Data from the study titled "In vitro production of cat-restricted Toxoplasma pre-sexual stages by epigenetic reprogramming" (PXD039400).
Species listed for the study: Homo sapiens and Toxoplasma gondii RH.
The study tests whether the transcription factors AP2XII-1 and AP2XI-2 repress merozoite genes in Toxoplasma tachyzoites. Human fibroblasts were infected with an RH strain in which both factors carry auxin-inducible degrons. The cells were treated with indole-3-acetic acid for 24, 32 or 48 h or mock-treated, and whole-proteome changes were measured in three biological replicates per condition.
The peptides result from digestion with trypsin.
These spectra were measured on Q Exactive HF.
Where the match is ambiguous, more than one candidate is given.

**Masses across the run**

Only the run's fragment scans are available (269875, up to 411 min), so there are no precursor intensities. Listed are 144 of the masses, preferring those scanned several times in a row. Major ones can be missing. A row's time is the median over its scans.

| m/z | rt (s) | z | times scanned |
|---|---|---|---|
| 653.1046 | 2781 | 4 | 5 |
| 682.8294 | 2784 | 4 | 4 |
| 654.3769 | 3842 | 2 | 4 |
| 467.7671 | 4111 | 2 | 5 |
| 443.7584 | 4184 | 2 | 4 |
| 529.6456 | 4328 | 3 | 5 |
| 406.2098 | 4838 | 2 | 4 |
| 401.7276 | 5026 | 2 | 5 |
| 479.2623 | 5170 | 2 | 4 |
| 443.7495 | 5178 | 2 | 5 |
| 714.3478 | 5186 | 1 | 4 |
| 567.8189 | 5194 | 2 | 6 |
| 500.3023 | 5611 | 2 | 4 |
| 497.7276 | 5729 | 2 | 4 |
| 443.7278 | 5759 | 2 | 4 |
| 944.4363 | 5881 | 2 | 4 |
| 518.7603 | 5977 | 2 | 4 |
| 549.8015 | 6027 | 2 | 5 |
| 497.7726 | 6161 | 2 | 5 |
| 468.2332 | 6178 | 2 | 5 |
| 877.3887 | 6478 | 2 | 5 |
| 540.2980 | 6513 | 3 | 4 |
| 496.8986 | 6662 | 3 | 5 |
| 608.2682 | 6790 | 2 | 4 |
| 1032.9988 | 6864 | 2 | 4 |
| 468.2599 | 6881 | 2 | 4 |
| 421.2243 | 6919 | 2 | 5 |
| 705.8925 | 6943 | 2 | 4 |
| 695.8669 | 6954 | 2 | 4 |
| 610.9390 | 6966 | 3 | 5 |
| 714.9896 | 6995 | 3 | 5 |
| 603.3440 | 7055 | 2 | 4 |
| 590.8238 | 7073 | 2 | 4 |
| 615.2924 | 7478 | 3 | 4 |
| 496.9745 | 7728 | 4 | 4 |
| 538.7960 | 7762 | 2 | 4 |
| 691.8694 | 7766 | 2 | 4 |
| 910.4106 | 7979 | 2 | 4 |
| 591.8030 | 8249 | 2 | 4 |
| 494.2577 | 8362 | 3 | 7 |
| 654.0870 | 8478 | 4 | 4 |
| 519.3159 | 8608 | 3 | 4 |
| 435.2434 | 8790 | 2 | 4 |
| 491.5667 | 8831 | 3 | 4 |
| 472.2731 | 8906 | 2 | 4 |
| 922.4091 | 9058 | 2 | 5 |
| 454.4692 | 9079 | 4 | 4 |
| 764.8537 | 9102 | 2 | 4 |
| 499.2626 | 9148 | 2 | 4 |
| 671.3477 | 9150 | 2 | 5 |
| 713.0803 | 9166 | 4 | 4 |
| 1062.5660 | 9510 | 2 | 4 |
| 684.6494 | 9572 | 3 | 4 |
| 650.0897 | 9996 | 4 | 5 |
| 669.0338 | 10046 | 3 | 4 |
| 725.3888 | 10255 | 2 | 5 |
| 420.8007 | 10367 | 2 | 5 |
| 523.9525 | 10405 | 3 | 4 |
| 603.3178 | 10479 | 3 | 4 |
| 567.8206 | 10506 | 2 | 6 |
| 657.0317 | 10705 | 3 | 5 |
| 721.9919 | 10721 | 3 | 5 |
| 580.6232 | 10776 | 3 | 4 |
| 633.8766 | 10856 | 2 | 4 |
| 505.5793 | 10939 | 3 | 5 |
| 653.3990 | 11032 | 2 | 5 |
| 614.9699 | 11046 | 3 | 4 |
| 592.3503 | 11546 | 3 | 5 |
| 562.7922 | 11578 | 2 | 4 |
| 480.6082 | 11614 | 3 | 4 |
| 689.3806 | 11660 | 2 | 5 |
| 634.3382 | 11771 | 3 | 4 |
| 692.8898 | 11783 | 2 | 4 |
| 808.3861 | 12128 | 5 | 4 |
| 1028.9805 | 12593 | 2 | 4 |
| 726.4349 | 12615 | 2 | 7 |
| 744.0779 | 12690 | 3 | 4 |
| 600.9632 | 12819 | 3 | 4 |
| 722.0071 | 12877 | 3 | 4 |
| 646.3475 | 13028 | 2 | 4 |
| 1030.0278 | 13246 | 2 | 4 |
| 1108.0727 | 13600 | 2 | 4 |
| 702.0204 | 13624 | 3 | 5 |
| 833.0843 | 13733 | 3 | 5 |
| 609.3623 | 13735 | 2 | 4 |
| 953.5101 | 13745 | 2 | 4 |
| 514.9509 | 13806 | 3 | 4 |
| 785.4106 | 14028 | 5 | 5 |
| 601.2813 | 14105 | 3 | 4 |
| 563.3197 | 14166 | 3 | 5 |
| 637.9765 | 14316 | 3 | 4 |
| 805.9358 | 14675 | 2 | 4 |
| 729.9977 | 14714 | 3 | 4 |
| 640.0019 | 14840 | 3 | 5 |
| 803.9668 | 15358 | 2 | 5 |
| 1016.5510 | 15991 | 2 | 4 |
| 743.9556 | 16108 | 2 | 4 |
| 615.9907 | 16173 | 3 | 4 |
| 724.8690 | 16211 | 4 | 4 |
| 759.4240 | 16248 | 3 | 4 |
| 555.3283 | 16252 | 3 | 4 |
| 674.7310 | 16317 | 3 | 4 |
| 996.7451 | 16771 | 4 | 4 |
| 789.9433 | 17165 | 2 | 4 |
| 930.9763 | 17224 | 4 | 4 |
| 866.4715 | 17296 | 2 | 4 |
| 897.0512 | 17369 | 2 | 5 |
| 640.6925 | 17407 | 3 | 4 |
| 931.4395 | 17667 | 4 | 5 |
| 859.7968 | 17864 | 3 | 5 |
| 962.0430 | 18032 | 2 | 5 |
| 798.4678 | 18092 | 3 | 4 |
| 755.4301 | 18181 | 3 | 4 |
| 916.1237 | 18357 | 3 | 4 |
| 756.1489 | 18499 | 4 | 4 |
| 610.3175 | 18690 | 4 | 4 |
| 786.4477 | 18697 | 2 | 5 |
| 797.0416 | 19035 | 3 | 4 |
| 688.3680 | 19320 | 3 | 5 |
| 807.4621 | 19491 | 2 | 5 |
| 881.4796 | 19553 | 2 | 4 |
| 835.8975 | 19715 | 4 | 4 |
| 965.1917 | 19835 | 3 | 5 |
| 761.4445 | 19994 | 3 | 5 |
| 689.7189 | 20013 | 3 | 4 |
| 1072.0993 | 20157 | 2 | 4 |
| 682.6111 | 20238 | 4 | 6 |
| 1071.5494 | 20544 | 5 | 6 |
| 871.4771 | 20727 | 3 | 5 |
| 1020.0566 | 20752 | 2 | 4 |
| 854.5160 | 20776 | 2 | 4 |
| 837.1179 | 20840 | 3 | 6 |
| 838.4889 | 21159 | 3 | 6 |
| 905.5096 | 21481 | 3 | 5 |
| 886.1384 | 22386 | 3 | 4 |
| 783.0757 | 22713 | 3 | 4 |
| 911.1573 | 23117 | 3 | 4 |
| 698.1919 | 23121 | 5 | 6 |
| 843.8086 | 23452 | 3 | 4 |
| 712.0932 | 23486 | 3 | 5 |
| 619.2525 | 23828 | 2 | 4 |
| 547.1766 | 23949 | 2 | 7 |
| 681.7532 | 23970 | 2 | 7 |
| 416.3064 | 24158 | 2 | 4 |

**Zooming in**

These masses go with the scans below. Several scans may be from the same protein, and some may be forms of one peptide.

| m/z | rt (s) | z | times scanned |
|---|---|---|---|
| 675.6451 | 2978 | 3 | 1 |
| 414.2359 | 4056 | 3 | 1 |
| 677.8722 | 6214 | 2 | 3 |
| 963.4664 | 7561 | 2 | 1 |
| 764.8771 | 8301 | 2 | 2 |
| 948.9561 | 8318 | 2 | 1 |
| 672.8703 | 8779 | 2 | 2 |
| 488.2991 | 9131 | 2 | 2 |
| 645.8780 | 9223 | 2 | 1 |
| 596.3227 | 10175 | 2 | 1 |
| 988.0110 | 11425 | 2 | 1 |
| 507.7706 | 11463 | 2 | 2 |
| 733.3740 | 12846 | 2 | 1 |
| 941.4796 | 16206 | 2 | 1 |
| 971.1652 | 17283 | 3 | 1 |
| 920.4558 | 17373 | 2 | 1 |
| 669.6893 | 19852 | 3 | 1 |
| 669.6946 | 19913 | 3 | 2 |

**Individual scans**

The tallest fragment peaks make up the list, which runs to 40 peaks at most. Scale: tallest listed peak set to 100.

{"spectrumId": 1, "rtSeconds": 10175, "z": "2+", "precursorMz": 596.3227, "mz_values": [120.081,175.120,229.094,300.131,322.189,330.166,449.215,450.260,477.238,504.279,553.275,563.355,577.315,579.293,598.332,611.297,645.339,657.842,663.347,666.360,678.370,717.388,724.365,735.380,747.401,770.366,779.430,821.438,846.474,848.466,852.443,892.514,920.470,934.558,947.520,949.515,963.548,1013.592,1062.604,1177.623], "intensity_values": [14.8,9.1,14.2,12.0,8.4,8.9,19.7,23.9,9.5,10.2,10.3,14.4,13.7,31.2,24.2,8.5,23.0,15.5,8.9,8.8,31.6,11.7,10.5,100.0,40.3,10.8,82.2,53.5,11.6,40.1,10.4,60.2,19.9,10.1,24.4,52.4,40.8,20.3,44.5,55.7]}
Assignments: {"y_5": 563.355, "y_6 +D": 678.370, "y_7 +T": 779.430, "y_8 +L": 892.514, "y_9 +A": 963.548, "b_2 +NN": 229.094, "b_3 +A": 300.131, "b_7-H2O": 724.365, "internal-LTD": 330.166, "internal-TDLF": 477.238, "imm(F)": 120.081}
Best hit: NNALTDLFVGK
Certainty: very strong, 99%
From: Putative transmembrane protein (BN1205_024670, A0A0F7V3T3, Toxoplasma gondii)
Looks chimeric with: FQPVHDLTIGVEFGAR/3 at m/z 595.98, with y_1 175.120, y_5 579.293, y_7 735.380, y_8 848.466, y_9 949.515, y_11 1177.623

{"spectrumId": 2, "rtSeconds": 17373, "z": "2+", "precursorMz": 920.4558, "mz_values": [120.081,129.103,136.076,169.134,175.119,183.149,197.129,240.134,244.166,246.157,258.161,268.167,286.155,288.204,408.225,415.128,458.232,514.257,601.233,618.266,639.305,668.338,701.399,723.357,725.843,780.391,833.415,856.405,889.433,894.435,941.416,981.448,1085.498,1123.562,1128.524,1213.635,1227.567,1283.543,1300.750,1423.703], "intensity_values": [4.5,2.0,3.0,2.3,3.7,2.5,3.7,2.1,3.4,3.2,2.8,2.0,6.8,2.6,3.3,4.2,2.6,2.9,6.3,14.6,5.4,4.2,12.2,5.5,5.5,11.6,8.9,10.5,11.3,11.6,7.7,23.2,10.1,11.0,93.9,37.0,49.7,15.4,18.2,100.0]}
Assignments: {"y_1 +R": 175.119, "y_2 +A": 246.157, "y_5 +PC[Carbamidomethyl]D": 618.266, "y_8 +SYL": 981.448, "y_9 +F": 1128.524, "y_10 +V": 1227.567, "y_12 +PV": 1423.703, "b_2 +VW": 286.155, "b_4 +MP": 514.257, "y_5-NH3": 601.233, "a_2": 258.161, "internal-PV-CO": 169.134, "internal-PV": 197.129, "imm(F)": 120.081, "imm(Y)": 136.076}
Best hit: VWMPVVFSYLPC[Carbamidomethyl]DAR
Certainty: very strong, 99%
From: Phytanoyl-CoA dioxygenase (PhyH) superfamily protein (BN1205_099020, A0A0F7V567, Toxoplasma gondii)

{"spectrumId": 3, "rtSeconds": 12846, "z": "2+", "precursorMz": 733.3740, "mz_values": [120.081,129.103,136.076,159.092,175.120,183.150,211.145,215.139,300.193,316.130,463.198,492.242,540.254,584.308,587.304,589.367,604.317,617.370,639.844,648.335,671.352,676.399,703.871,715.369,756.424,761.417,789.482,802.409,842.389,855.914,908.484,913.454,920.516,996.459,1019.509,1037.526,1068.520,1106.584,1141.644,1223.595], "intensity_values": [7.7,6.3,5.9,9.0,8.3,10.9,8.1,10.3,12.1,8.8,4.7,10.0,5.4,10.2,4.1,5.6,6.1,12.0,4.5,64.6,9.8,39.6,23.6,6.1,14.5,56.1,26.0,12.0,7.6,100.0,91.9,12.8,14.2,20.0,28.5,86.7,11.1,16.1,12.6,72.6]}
Assignments: {"y_1 +R": 175.120, "y_4 +STE": 492.242, "y_6 +GV": 648.335, "y_7 +L": 761.417, "y_8 +F": 908.484, "y_9 +E": 1037.526, "y_10 +W": 1223.595, "y_9-H2O": 1019.509, "a_2": 215.139, "internal-WE": 316.130, "internal-WEF": 463.198, "imm(F)": 120.081, "imm(W)": 159.092}
Best hit: EIWEFLGVSTER
Certainty: very strong, 99%
From: Phytanoyl-CoA dioxygenase (PhyH) superfamily protein (BN1205_099020, A0A0F7V567, Toxoplasma gondii)
Looks chimeric with: MSAMDNASTNAGEMISSLTLR/3 at m/z 734.01, with y_5 589.367, y_6 676.399, y_7 789.482, y_10 1106.584

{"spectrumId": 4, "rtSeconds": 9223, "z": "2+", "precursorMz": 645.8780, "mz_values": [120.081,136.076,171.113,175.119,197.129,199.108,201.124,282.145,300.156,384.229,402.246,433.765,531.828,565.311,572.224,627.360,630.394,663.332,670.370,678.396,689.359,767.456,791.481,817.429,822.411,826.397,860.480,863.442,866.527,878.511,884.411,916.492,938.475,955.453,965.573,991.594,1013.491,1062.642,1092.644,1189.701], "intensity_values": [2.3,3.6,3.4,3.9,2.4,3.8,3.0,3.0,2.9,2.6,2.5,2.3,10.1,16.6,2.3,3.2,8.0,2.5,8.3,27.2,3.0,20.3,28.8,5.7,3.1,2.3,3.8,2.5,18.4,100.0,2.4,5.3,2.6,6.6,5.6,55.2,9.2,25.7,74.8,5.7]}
Assignments: {"y_1 +R": 175.119, "y_3 +VQ": 402.246, "y_4 +Y": 565.311, "y_5 +L": 678.396, "y_6 +L": 791.481, "y_7 +S": 878.511, "y_8 +L": 991.594, "y_9 +T": 1092.644, "y_10 +P": 1189.701, "b_2 +TP": 199.108, "b_3 +T": 300.156, "b_3-H2O": 282.145, "a_2": 171.113, "internal-LS": 201.124, "imm(Y)": 136.076}
Best hit: TPTLSLLYVQR
Certainty: very strong, 99%
From: Putative transmembrane protein (BN1205_024670, A0A0F7V3T3, Toxoplasma gondii)

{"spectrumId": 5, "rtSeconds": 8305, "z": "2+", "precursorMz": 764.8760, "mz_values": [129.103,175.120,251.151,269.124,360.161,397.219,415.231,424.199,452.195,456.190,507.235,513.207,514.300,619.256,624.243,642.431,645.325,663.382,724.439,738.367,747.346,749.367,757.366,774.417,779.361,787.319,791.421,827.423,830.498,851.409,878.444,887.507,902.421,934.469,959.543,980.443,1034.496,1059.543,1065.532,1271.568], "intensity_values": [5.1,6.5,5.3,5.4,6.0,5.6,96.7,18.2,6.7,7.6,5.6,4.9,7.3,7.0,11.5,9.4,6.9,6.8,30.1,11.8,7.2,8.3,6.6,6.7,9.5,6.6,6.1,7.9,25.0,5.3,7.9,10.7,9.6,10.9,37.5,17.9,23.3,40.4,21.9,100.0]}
Assignments: {"y_4": 415.231, "y_5 +V": 514.300, "y_7 +PL": 724.439, "y_8 +Y": 887.507, "y_10 +GD": 1059.543, "y_1-H2O": 129.103, "y_4-H2O": 397.219, "b_4-H2O": 452.195, "b_6-H2O": 624.243, "b_7-H2O": 787.319, "internal-PGN": 269.124, "internal-PWGD": 456.190, "internal-PWGDY": 619.256}
Best hit: EGPWGDYPLVPGNK
Certainty: strong, 90%
From: Putative phospholipase B-like 2 (PLBD2, Q8NHP8, Homo sapiens)

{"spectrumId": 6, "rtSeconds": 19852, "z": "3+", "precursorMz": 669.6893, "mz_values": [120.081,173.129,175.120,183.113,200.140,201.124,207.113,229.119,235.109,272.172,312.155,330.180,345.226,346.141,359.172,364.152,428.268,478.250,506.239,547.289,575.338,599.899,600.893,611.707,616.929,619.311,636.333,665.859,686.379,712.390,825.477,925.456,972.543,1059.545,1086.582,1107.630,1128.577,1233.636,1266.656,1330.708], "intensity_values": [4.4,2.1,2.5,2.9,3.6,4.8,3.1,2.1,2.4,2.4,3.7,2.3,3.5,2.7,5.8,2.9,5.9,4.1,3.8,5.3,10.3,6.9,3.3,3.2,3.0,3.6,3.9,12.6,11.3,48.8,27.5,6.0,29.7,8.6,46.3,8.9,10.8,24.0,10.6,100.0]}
Assignments: {"y_1 +R": 175.120, "y_2 +P": 272.172, "y_4 +GV": 428.268, "y_5 +F": 575.338, "y_6 +H": 712.390, "y_7 +I": 825.477, "y_8 +F": 972.543, "y_9 +N": 1086.582, "y_11 +PF": 1330.708, "y_11(2+)": 665.859, "b_2 +LS": 201.124, "b_2-H2O": 183.113, "b_3-H2O": 312.155, "a_2": 173.129, "internal-FS-CO": 207.113, "internal-FS": 235.109, "internal-SEF-H2O": 346.141, "internal-PFN": 359.172, "internal-SEF": 364.152, "internal-PFNF": 506.239, "imm(F)": 120.081}
Best hit: LSEFSLPFNFIHFGVPR
Certainty: very strong, 99%
From: Putative transmembrane protein (BN1205_024670, A0A0F7V3T3, Toxoplasma gondii)

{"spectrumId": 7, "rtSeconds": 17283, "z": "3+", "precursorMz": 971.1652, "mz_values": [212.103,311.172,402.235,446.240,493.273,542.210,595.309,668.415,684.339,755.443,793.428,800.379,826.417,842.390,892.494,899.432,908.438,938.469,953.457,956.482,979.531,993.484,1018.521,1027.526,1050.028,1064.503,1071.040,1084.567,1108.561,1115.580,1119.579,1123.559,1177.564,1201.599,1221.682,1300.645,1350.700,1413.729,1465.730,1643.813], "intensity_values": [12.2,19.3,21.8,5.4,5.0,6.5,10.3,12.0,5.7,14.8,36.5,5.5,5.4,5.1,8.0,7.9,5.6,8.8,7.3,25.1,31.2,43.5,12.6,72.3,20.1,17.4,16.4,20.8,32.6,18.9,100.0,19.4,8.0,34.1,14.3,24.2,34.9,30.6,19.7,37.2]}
Assignments: {"y_4": 402.235, "y_7 +PFF": 793.428, "y_8 +Y": 956.482, "y_9 +K": 1084.567, "y_11 +SE": 1300.645, "y_12 +L": 1413.729, "y_14 +TE": 1643.813, "y_18(2+)": 1027.526, "y_19(2+) +S": 1071.040, "y_20(2+) +P": 1119.579, "b_20(2+)": 1108.561, "y_18-H2O(2+)": 1018.521, "b_5-H2O": 493.273, "b_9-NH3": 938.469, "internal-PN": 212.103, "internal-PNV": 311.172, "internal-PSPEAL": 595.309}
Best hit: SLPNVYPSPEALTELSEKYPFFPASK
Certainty: strong, 90%
From: Phytanoyl-CoA dioxygenase (PhyH) superfamily protein (BN1205_099020, A0A0F7V567, Toxoplasma gondii)

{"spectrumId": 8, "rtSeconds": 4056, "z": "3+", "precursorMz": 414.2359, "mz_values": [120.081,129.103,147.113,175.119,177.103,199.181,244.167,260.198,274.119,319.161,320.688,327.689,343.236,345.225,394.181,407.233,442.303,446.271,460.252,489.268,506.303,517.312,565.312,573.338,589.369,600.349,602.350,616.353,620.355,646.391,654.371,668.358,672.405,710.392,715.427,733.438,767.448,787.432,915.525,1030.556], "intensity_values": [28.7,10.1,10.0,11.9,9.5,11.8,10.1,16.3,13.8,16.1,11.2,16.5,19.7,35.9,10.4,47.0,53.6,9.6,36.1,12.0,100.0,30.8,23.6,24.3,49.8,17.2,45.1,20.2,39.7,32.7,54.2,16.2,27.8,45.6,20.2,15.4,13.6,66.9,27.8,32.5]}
Assignments: {"y_1 +R": 175.119, "y_3 +GI": 345.225, "y_4 +D": 460.252, "y_5 +I": 573.338, "y_6 +V": 672.405, "y_7 +D": 787.432, "y_8 +K": 915.525, "y_9 +D": 1030.556, "b_6": 668.358}
Best hit: LPDKDVIDGIR
Certainty: very strong, 99%
From: Putative transmembrane protein (BN1205_024670, A0A0F7V3T3, Toxoplasma gondii)

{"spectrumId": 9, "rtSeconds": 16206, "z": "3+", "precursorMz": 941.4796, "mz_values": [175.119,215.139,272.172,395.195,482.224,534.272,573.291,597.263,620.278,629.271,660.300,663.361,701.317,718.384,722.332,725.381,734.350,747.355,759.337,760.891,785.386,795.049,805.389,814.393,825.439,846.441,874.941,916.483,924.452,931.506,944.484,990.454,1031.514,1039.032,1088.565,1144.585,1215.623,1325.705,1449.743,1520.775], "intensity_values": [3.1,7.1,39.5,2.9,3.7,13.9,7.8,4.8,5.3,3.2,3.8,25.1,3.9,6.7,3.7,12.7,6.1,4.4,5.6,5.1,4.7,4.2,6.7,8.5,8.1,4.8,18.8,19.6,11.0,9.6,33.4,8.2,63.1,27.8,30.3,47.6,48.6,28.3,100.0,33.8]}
Assignments: {"y_1 +R": 175.119, "y_4 +PFD": 534.272, "y_6 +AL": 718.384, "y_8 +PE": 944.484, "y_9 +S": 1031.514, "y_10 +L": 1144.585, "y_11 +A": 1215.623, "y_13 +PH": 1449.743, "y_13(2+)": 725.381, "y_14 +A": 1520.775, "y_14(2+)": 760.891, "y_16(2+) +LD": 874.941, "y_17(2+) +I": 931.506, "y_19(2+) +SQ": 1039.032, "y_20(2+) +V": 1088.565, "b_6-H2O": 629.271, "a_2": 215.139}
Best hit: EISTSEVSQILDAPHALSPEALPFDR
Certainty: very strong, 99%
From: PP-loop domain-containing protein (TGVEG_294380, A0A125YK15, Toxoplasma gondii)

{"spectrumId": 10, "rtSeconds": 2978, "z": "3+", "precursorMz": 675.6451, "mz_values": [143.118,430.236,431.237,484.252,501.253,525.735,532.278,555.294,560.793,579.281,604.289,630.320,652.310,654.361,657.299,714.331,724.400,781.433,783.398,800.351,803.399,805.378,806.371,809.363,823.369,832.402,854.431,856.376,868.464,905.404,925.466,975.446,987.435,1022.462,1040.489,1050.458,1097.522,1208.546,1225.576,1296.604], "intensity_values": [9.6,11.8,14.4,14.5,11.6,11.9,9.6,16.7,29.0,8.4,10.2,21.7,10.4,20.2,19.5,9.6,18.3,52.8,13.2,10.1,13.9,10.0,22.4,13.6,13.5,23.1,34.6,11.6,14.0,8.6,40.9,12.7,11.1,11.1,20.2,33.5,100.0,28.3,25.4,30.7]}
Assignments: {"y_4": 484.252, "y_5 +A": 555.294, "y_6 +V": 654.361, "y_7 +E": 783.398, "y_8 +A": 854.431, "y_9 +A": 925.466, "y_10 +D": 1040.489, "y_11 +G": 1097.522, "y_12 +Q": 1225.576, "y_13 +A": 1296.604, "b_8": 800.351, "y_12-NH3": 1208.546, "y_12-H2O(2+)": 604.289, "a_2": 143.118}
Best hit: AVEDGQEAQGDAAEVAHAEK
Certainty: very strong, 99%
From: PP-loop domain-containing protein (TGVEG_294380, A0A125YK15, Toxoplasma gondii)

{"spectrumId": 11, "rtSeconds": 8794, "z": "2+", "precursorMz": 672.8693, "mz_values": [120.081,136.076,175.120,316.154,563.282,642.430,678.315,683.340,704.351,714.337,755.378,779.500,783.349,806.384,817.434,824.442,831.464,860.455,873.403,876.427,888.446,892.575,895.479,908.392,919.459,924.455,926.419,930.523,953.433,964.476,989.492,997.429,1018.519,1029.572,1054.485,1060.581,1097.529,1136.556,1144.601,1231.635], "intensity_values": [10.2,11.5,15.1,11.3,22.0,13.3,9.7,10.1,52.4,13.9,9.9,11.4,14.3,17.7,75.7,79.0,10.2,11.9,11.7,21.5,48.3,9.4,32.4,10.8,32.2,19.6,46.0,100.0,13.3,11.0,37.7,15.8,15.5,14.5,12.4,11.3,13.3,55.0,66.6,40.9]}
Assignments: {"y_1 +R": 175.120, "y_5": 704.351, "y_6 +L": 817.434, "y_7 +L": 930.523, "y_8 +V": 1029.572, "y_9 +D": 1144.601, "y_10 +S": 1231.635, "b_3 +ISD": 316.154}
Best hit: ISDVLLTNWQR
Certainty: very strong, 99%
From: Phytanoyl-CoA dioxygenase (PhyH) superfamily protein (BN1205_099020, A0A0F7V567, Toxoplasma gondii)

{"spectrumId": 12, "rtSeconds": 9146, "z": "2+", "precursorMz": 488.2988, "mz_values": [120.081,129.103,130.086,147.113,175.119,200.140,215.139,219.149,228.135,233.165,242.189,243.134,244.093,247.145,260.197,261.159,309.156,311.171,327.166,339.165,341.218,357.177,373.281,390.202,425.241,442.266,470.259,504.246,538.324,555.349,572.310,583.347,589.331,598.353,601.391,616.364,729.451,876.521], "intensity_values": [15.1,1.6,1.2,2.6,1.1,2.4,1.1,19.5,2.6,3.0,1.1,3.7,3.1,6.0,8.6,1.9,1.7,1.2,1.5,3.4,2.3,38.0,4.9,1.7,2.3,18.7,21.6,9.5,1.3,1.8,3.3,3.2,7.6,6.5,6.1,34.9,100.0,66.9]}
Assignments: {"y_1 +K": 147.113, "y_2 +I": 260.197, "y_3 +I": 373.281, "y_5 +EN": 616.364, "y_6 +L": 729.451, "y_7 +F": 876.521, "b_2 +VF": 247.145, "y_1-H2O": 129.103, "y_1-NH3": 130.086, "y_2-H2O": 242.189, "y_5-H2O": 598.353, "a_2": 219.149, "internal-NI-CO": 200.140, "internal-LE-CO": 215.139, "internal-NI": 228.135, "internal-FL-CO": 233.165, "internal-LE": 243.134, "internal-EN": 244.093, "internal-FL": 261.159, "internal-LEN-H2O": 339.165, "internal-NII": 341.218, "internal-LEN": 357.177, "internal-FLE": 390.202, "internal-LENI": 470.259, "internal-FLEN": 504.246, "imm(F)": 120.081}
Best hit: VFLENIIK
Certainty: very strong, 99%
From: Histone H4 (BN1205_092350, B9PNK6, Toxoplasma gondii)

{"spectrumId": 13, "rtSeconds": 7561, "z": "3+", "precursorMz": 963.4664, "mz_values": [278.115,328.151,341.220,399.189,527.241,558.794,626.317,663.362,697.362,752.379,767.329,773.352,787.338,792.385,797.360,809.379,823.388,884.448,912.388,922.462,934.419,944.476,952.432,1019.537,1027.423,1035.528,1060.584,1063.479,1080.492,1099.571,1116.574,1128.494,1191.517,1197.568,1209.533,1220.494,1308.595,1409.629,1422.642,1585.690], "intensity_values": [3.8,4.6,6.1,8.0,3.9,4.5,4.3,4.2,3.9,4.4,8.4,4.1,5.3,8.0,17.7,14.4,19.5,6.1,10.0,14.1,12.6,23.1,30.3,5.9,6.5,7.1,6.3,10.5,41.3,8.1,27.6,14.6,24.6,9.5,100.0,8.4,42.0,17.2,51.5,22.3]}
Assignments: no assignments
Best hit: no reliable match
Part of the spectrum fits: IINYNVEQEC[Carbamidomethyl]NNFLR/2 at m/z 963.47, with b_3 341.220, y_5 663.362, y_6 823.388, y_7 952.432, y_8 1080.492, y_9 1209.533, y_10 1308.595, y_11 1422.642

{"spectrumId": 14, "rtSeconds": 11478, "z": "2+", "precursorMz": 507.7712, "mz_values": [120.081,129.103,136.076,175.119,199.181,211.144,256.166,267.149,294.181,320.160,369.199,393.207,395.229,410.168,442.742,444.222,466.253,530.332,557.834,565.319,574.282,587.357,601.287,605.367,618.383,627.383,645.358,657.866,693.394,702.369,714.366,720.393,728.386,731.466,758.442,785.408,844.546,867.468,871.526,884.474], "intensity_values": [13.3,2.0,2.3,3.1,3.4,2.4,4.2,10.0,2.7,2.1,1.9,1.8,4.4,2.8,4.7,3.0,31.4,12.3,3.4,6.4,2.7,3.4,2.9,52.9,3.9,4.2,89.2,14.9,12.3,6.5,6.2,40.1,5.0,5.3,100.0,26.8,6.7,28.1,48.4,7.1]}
Assignments: {"y_2 +FK": 294.181, "y_3 +T": 395.229, "y_5 +PL": 605.367, "y_6 +D": 720.393, "y_7 +F": 867.468, "b_3 +FFD": 410.168, "y_1-H2O": 129.103, "y_5-H2O": 587.357, "a_2": 267.149, "imm(F)": 120.081}
Best hit: FFDPLTFK
Certainty: very strong, 99%
From: Phytanoyl-CoA dioxygenase (PhyH) superfamily protein (BN1205_099020, A0A0F7V567, Toxoplasma gondii)
Looks chimeric with: AALLDEILR/2 at m/z 507.30, with y_1 175.119, b_3 256.166, y_4 530.332, y_5 645.358, y_6 758.442, y_7 871.526

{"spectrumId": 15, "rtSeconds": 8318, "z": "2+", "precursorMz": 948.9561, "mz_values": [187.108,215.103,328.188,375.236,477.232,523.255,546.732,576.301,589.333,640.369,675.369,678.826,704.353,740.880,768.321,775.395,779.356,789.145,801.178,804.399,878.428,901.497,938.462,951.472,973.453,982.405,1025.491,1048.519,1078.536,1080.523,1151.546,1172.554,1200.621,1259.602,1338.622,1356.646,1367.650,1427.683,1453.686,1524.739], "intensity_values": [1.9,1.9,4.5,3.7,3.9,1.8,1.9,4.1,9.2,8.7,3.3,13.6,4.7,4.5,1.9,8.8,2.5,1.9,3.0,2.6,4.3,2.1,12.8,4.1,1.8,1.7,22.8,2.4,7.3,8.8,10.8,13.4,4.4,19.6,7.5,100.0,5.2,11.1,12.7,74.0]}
Assignments: {"y_3 +LSR": 375.236, "y_5 +VD": 589.333, "y_6 +D": 704.353, "y_7 +A": 775.395, "y_8 +Y": 938.462, "y_9 +S": 1025.491, "y_10 +F": 1172.554, "y_11 +S": 1259.602, "y_12 +P": 1356.646, "y_12(2+)": 678.826, "y_13 +A": 1427.683, "y_14 +P": 1524.739, "b_2 +DV": 215.103, "y_12-H2O": 1338.622, "y_15-H2O(2+)": 804.399, "b_6-H2O": 523.255, "a_2": 187.108, "internal-VDL": 328.188}
Best hit: DVGTPAPSFSYADVDLSR
Certainty: very strong, 99%
From: Phytanoyl-CoA dioxygenase (PhyH) superfamily protein (BN1205_099020, A0A0F7V567, Toxoplasma gondii)

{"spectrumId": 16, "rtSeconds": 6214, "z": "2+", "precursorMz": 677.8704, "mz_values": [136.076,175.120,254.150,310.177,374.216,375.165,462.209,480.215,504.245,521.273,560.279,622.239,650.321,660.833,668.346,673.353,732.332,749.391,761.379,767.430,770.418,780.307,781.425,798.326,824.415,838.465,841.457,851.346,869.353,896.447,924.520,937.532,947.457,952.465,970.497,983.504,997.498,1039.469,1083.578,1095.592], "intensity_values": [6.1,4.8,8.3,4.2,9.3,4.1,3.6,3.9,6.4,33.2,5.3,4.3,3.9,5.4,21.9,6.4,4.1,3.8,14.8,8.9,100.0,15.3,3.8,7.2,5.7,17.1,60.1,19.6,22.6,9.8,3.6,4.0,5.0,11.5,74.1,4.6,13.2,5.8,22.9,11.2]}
Assignments: {"y_1 +R": 175.120, "y_3 +AQ": 374.216, "y_5 +AD": 560.279, "y_7 +PL": 770.418, "y_8 +A": 841.457, "y_9 +E": 970.497, "y_10 +L": 1083.578, "b_3-H2O": 254.150}
Best hit: GTLLEAPLADAQR
Certainty: very strong, 99%
From: Phytanoyl-CoA dioxygenase (PhyH) superfamily protein (BN1205_099020, A0A0F7V567, Toxoplasma gondii)

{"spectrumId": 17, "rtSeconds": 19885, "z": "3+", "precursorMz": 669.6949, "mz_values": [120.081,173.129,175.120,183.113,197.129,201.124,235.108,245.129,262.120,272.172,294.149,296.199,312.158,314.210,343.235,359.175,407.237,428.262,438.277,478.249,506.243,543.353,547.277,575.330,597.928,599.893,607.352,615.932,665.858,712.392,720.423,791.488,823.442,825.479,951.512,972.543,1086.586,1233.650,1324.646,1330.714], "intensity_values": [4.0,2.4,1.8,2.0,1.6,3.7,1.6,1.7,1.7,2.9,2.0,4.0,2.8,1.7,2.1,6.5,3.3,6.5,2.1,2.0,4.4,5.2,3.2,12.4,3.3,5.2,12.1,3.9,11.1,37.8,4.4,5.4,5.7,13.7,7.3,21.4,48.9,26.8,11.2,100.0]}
Same precursor as scan 6. Shared peaks include that scan's y_4, y_5, y_6, y_7, y_8, y_9, y_11 and y_11(2+).
Assignments: {"y_1 +R": 175.120, "y_2 +P": 272.172, "y_4 +GV": 428.262, "y_5 +F": 575.330, "y_6 +H": 712.392, "y_7 +I": 825.479, "y_8 +F": 972.543, "y_9 +N": 1086.586, "y_10 +F": 1233.650, "y_11 +P": 1330.714, "y_11(2+)": 665.858, "b_2 +LS": 201.124, "b_2-H2O": 183.113, "b_3-H2O": 312.158, "a_2": 173.129, "internal-VP": 197.129, "internal-FS": 235.108, "internal-PF": 245.129, "internal-FN": 262.120, "internal-PFN": 359.175, "internal-PFNF": 506.243, "imm(F)": 120.081}
Best hit: LSEFSLPFNFIHFGVPR
Certainty: strong, 90%
From: Putative transmembrane protein (BN1205_024670, A0A0F7V3T3, Toxoplasma gondii)

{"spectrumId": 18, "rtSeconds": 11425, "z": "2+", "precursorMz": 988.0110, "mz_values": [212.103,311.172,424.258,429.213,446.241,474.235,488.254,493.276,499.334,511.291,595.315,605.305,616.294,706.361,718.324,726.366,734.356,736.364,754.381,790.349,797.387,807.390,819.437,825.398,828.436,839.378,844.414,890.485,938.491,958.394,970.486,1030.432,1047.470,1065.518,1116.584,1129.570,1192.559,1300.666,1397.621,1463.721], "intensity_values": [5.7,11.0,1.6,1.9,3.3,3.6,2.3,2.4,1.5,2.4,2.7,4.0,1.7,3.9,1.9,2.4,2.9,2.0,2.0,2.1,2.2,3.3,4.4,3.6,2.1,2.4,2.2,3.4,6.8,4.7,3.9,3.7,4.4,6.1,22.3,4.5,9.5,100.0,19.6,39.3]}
Assignments: {"y_5": 605.305, "y_6 +T": 706.361, "y_7 +L": 819.437, "y_8 +A": 890.485, "y_10 +PE": 1116.584, "y_12 +PS": 1300.666, "y_13 +Y": 1463.721, "b_5": 511.291, "b_5-H2O": 493.276, "b_7-NH3": 754.381, "internal-PN": 212.103, "internal-PNV": 311.172, "internal-LPNV": 424.258, "internal-PNVY": 474.235}
Best hit: SLPNVYPSPEALTELSEK as its M+1 isotope
Certainty: strong, 90%
From: Phytanoyl-CoA dioxygenase (PhyH) superfamily protein (BN1205_099020, A0A0F7V567, Toxoplasma gondii)

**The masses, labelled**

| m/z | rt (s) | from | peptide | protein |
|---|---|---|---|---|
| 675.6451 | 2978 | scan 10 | AVEDGQEAQGDAAEVAHAEK | PP-loop domain-containing protein (A0A125YK15) |
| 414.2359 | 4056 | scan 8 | LPDKDVIDGIR | Putative transmembrane protein (A0A0F7V3T3) |
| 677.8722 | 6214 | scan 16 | GTLLEAPLADAQR | Phytanoyl-CoA dioxygenase (PhyH) superfamily protein (A0A0F7V567) |
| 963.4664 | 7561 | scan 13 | unknown | - |
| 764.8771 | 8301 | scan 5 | EGPWGDYPLVPGNK | PLBD2 |
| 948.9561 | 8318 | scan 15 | DVGTPAPSFSYADVDLSR | Phytanoyl-CoA dioxygenase (PhyH) superfamily protein (A0A0F7V567) |
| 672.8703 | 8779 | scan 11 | ISDVLLTNWQR | Phytanoyl-CoA dioxygenase (PhyH) superfamily protein (A0A0F7V567) |
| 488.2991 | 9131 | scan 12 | VFLENIIK | Histone H4 (B9PNK6) |
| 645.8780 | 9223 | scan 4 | TPTLSLLYVQR | Putative transmembrane protein (A0A0F7V3T3) |
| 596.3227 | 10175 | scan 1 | NNALTDLFVGK | Putative transmembrane protein (A0A0F7V3T3) |
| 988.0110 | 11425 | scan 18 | SLPNVYPSPEALTELSEK as its M+1 isotope | Phytanoyl-CoA dioxygenase (PhyH) superfamily protein (A0A0F7V567) |
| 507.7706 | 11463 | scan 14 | FFDPLTFK | Phytanoyl-CoA dioxygenase (PhyH) superfamily protein (A0A0F7V567) |
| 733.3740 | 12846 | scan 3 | EIWEFLGVSTER | Phytanoyl-CoA dioxygenase (PhyH) superfamily protein (A0A0F7V567) |
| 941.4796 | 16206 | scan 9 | EISTSEVSQILDAPHALSPEALPFDR | PP-loop domain-containing protein (A0A125YK15) |
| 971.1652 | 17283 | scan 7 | SLPNVYPSPEALTELSEKYPFFPASK | Phytanoyl-CoA dioxygenase (PhyH) superfamily protein (A0A0F7V567) |
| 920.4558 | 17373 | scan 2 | VWMPVVFSYLPC[Carbamidomethyl]DAR | Phytanoyl-CoA dioxygenase (PhyH) superfamily protein (A0A0F7V567) |
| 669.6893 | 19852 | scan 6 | LSEFSLPFNFIHFGVPR | Putative transmembrane protein (A0A0F7V3T3) |
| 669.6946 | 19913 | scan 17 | LSEFSLPFNFIHFGVPR | Putative transmembrane protein (A0A0F7V3T3) |

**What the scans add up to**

- Scans 1, 4, 6, 8 and 17: 4 peptides of Putative transmembrane protein (BN1205_024670, A0A0F7V3T3, Toxoplasma gondii). These scans cover residues 290-328 and 350-360 of its 453 residues.
- Scans 2, 3, 7, 11, 14, 15, 16 and 18: 8 peptides of Phytanoyl-CoA dioxygenase (PhyH) superfamily protein (BN1205_099020, A0A0F7V567, Toxoplasma gondii). These scans cover residues 275-300, 377-388, 447-457, 460-467, 483-500 and 642-669 of its 892 residues.
- Scans 9 and 10: 2 peptides of PP-loop domain-containing protein (TGVEG_294380, A0A125YK15, Toxoplasma gondii). These scans cover residues 1057-1082 and 1158-1177 of its 1701 residues.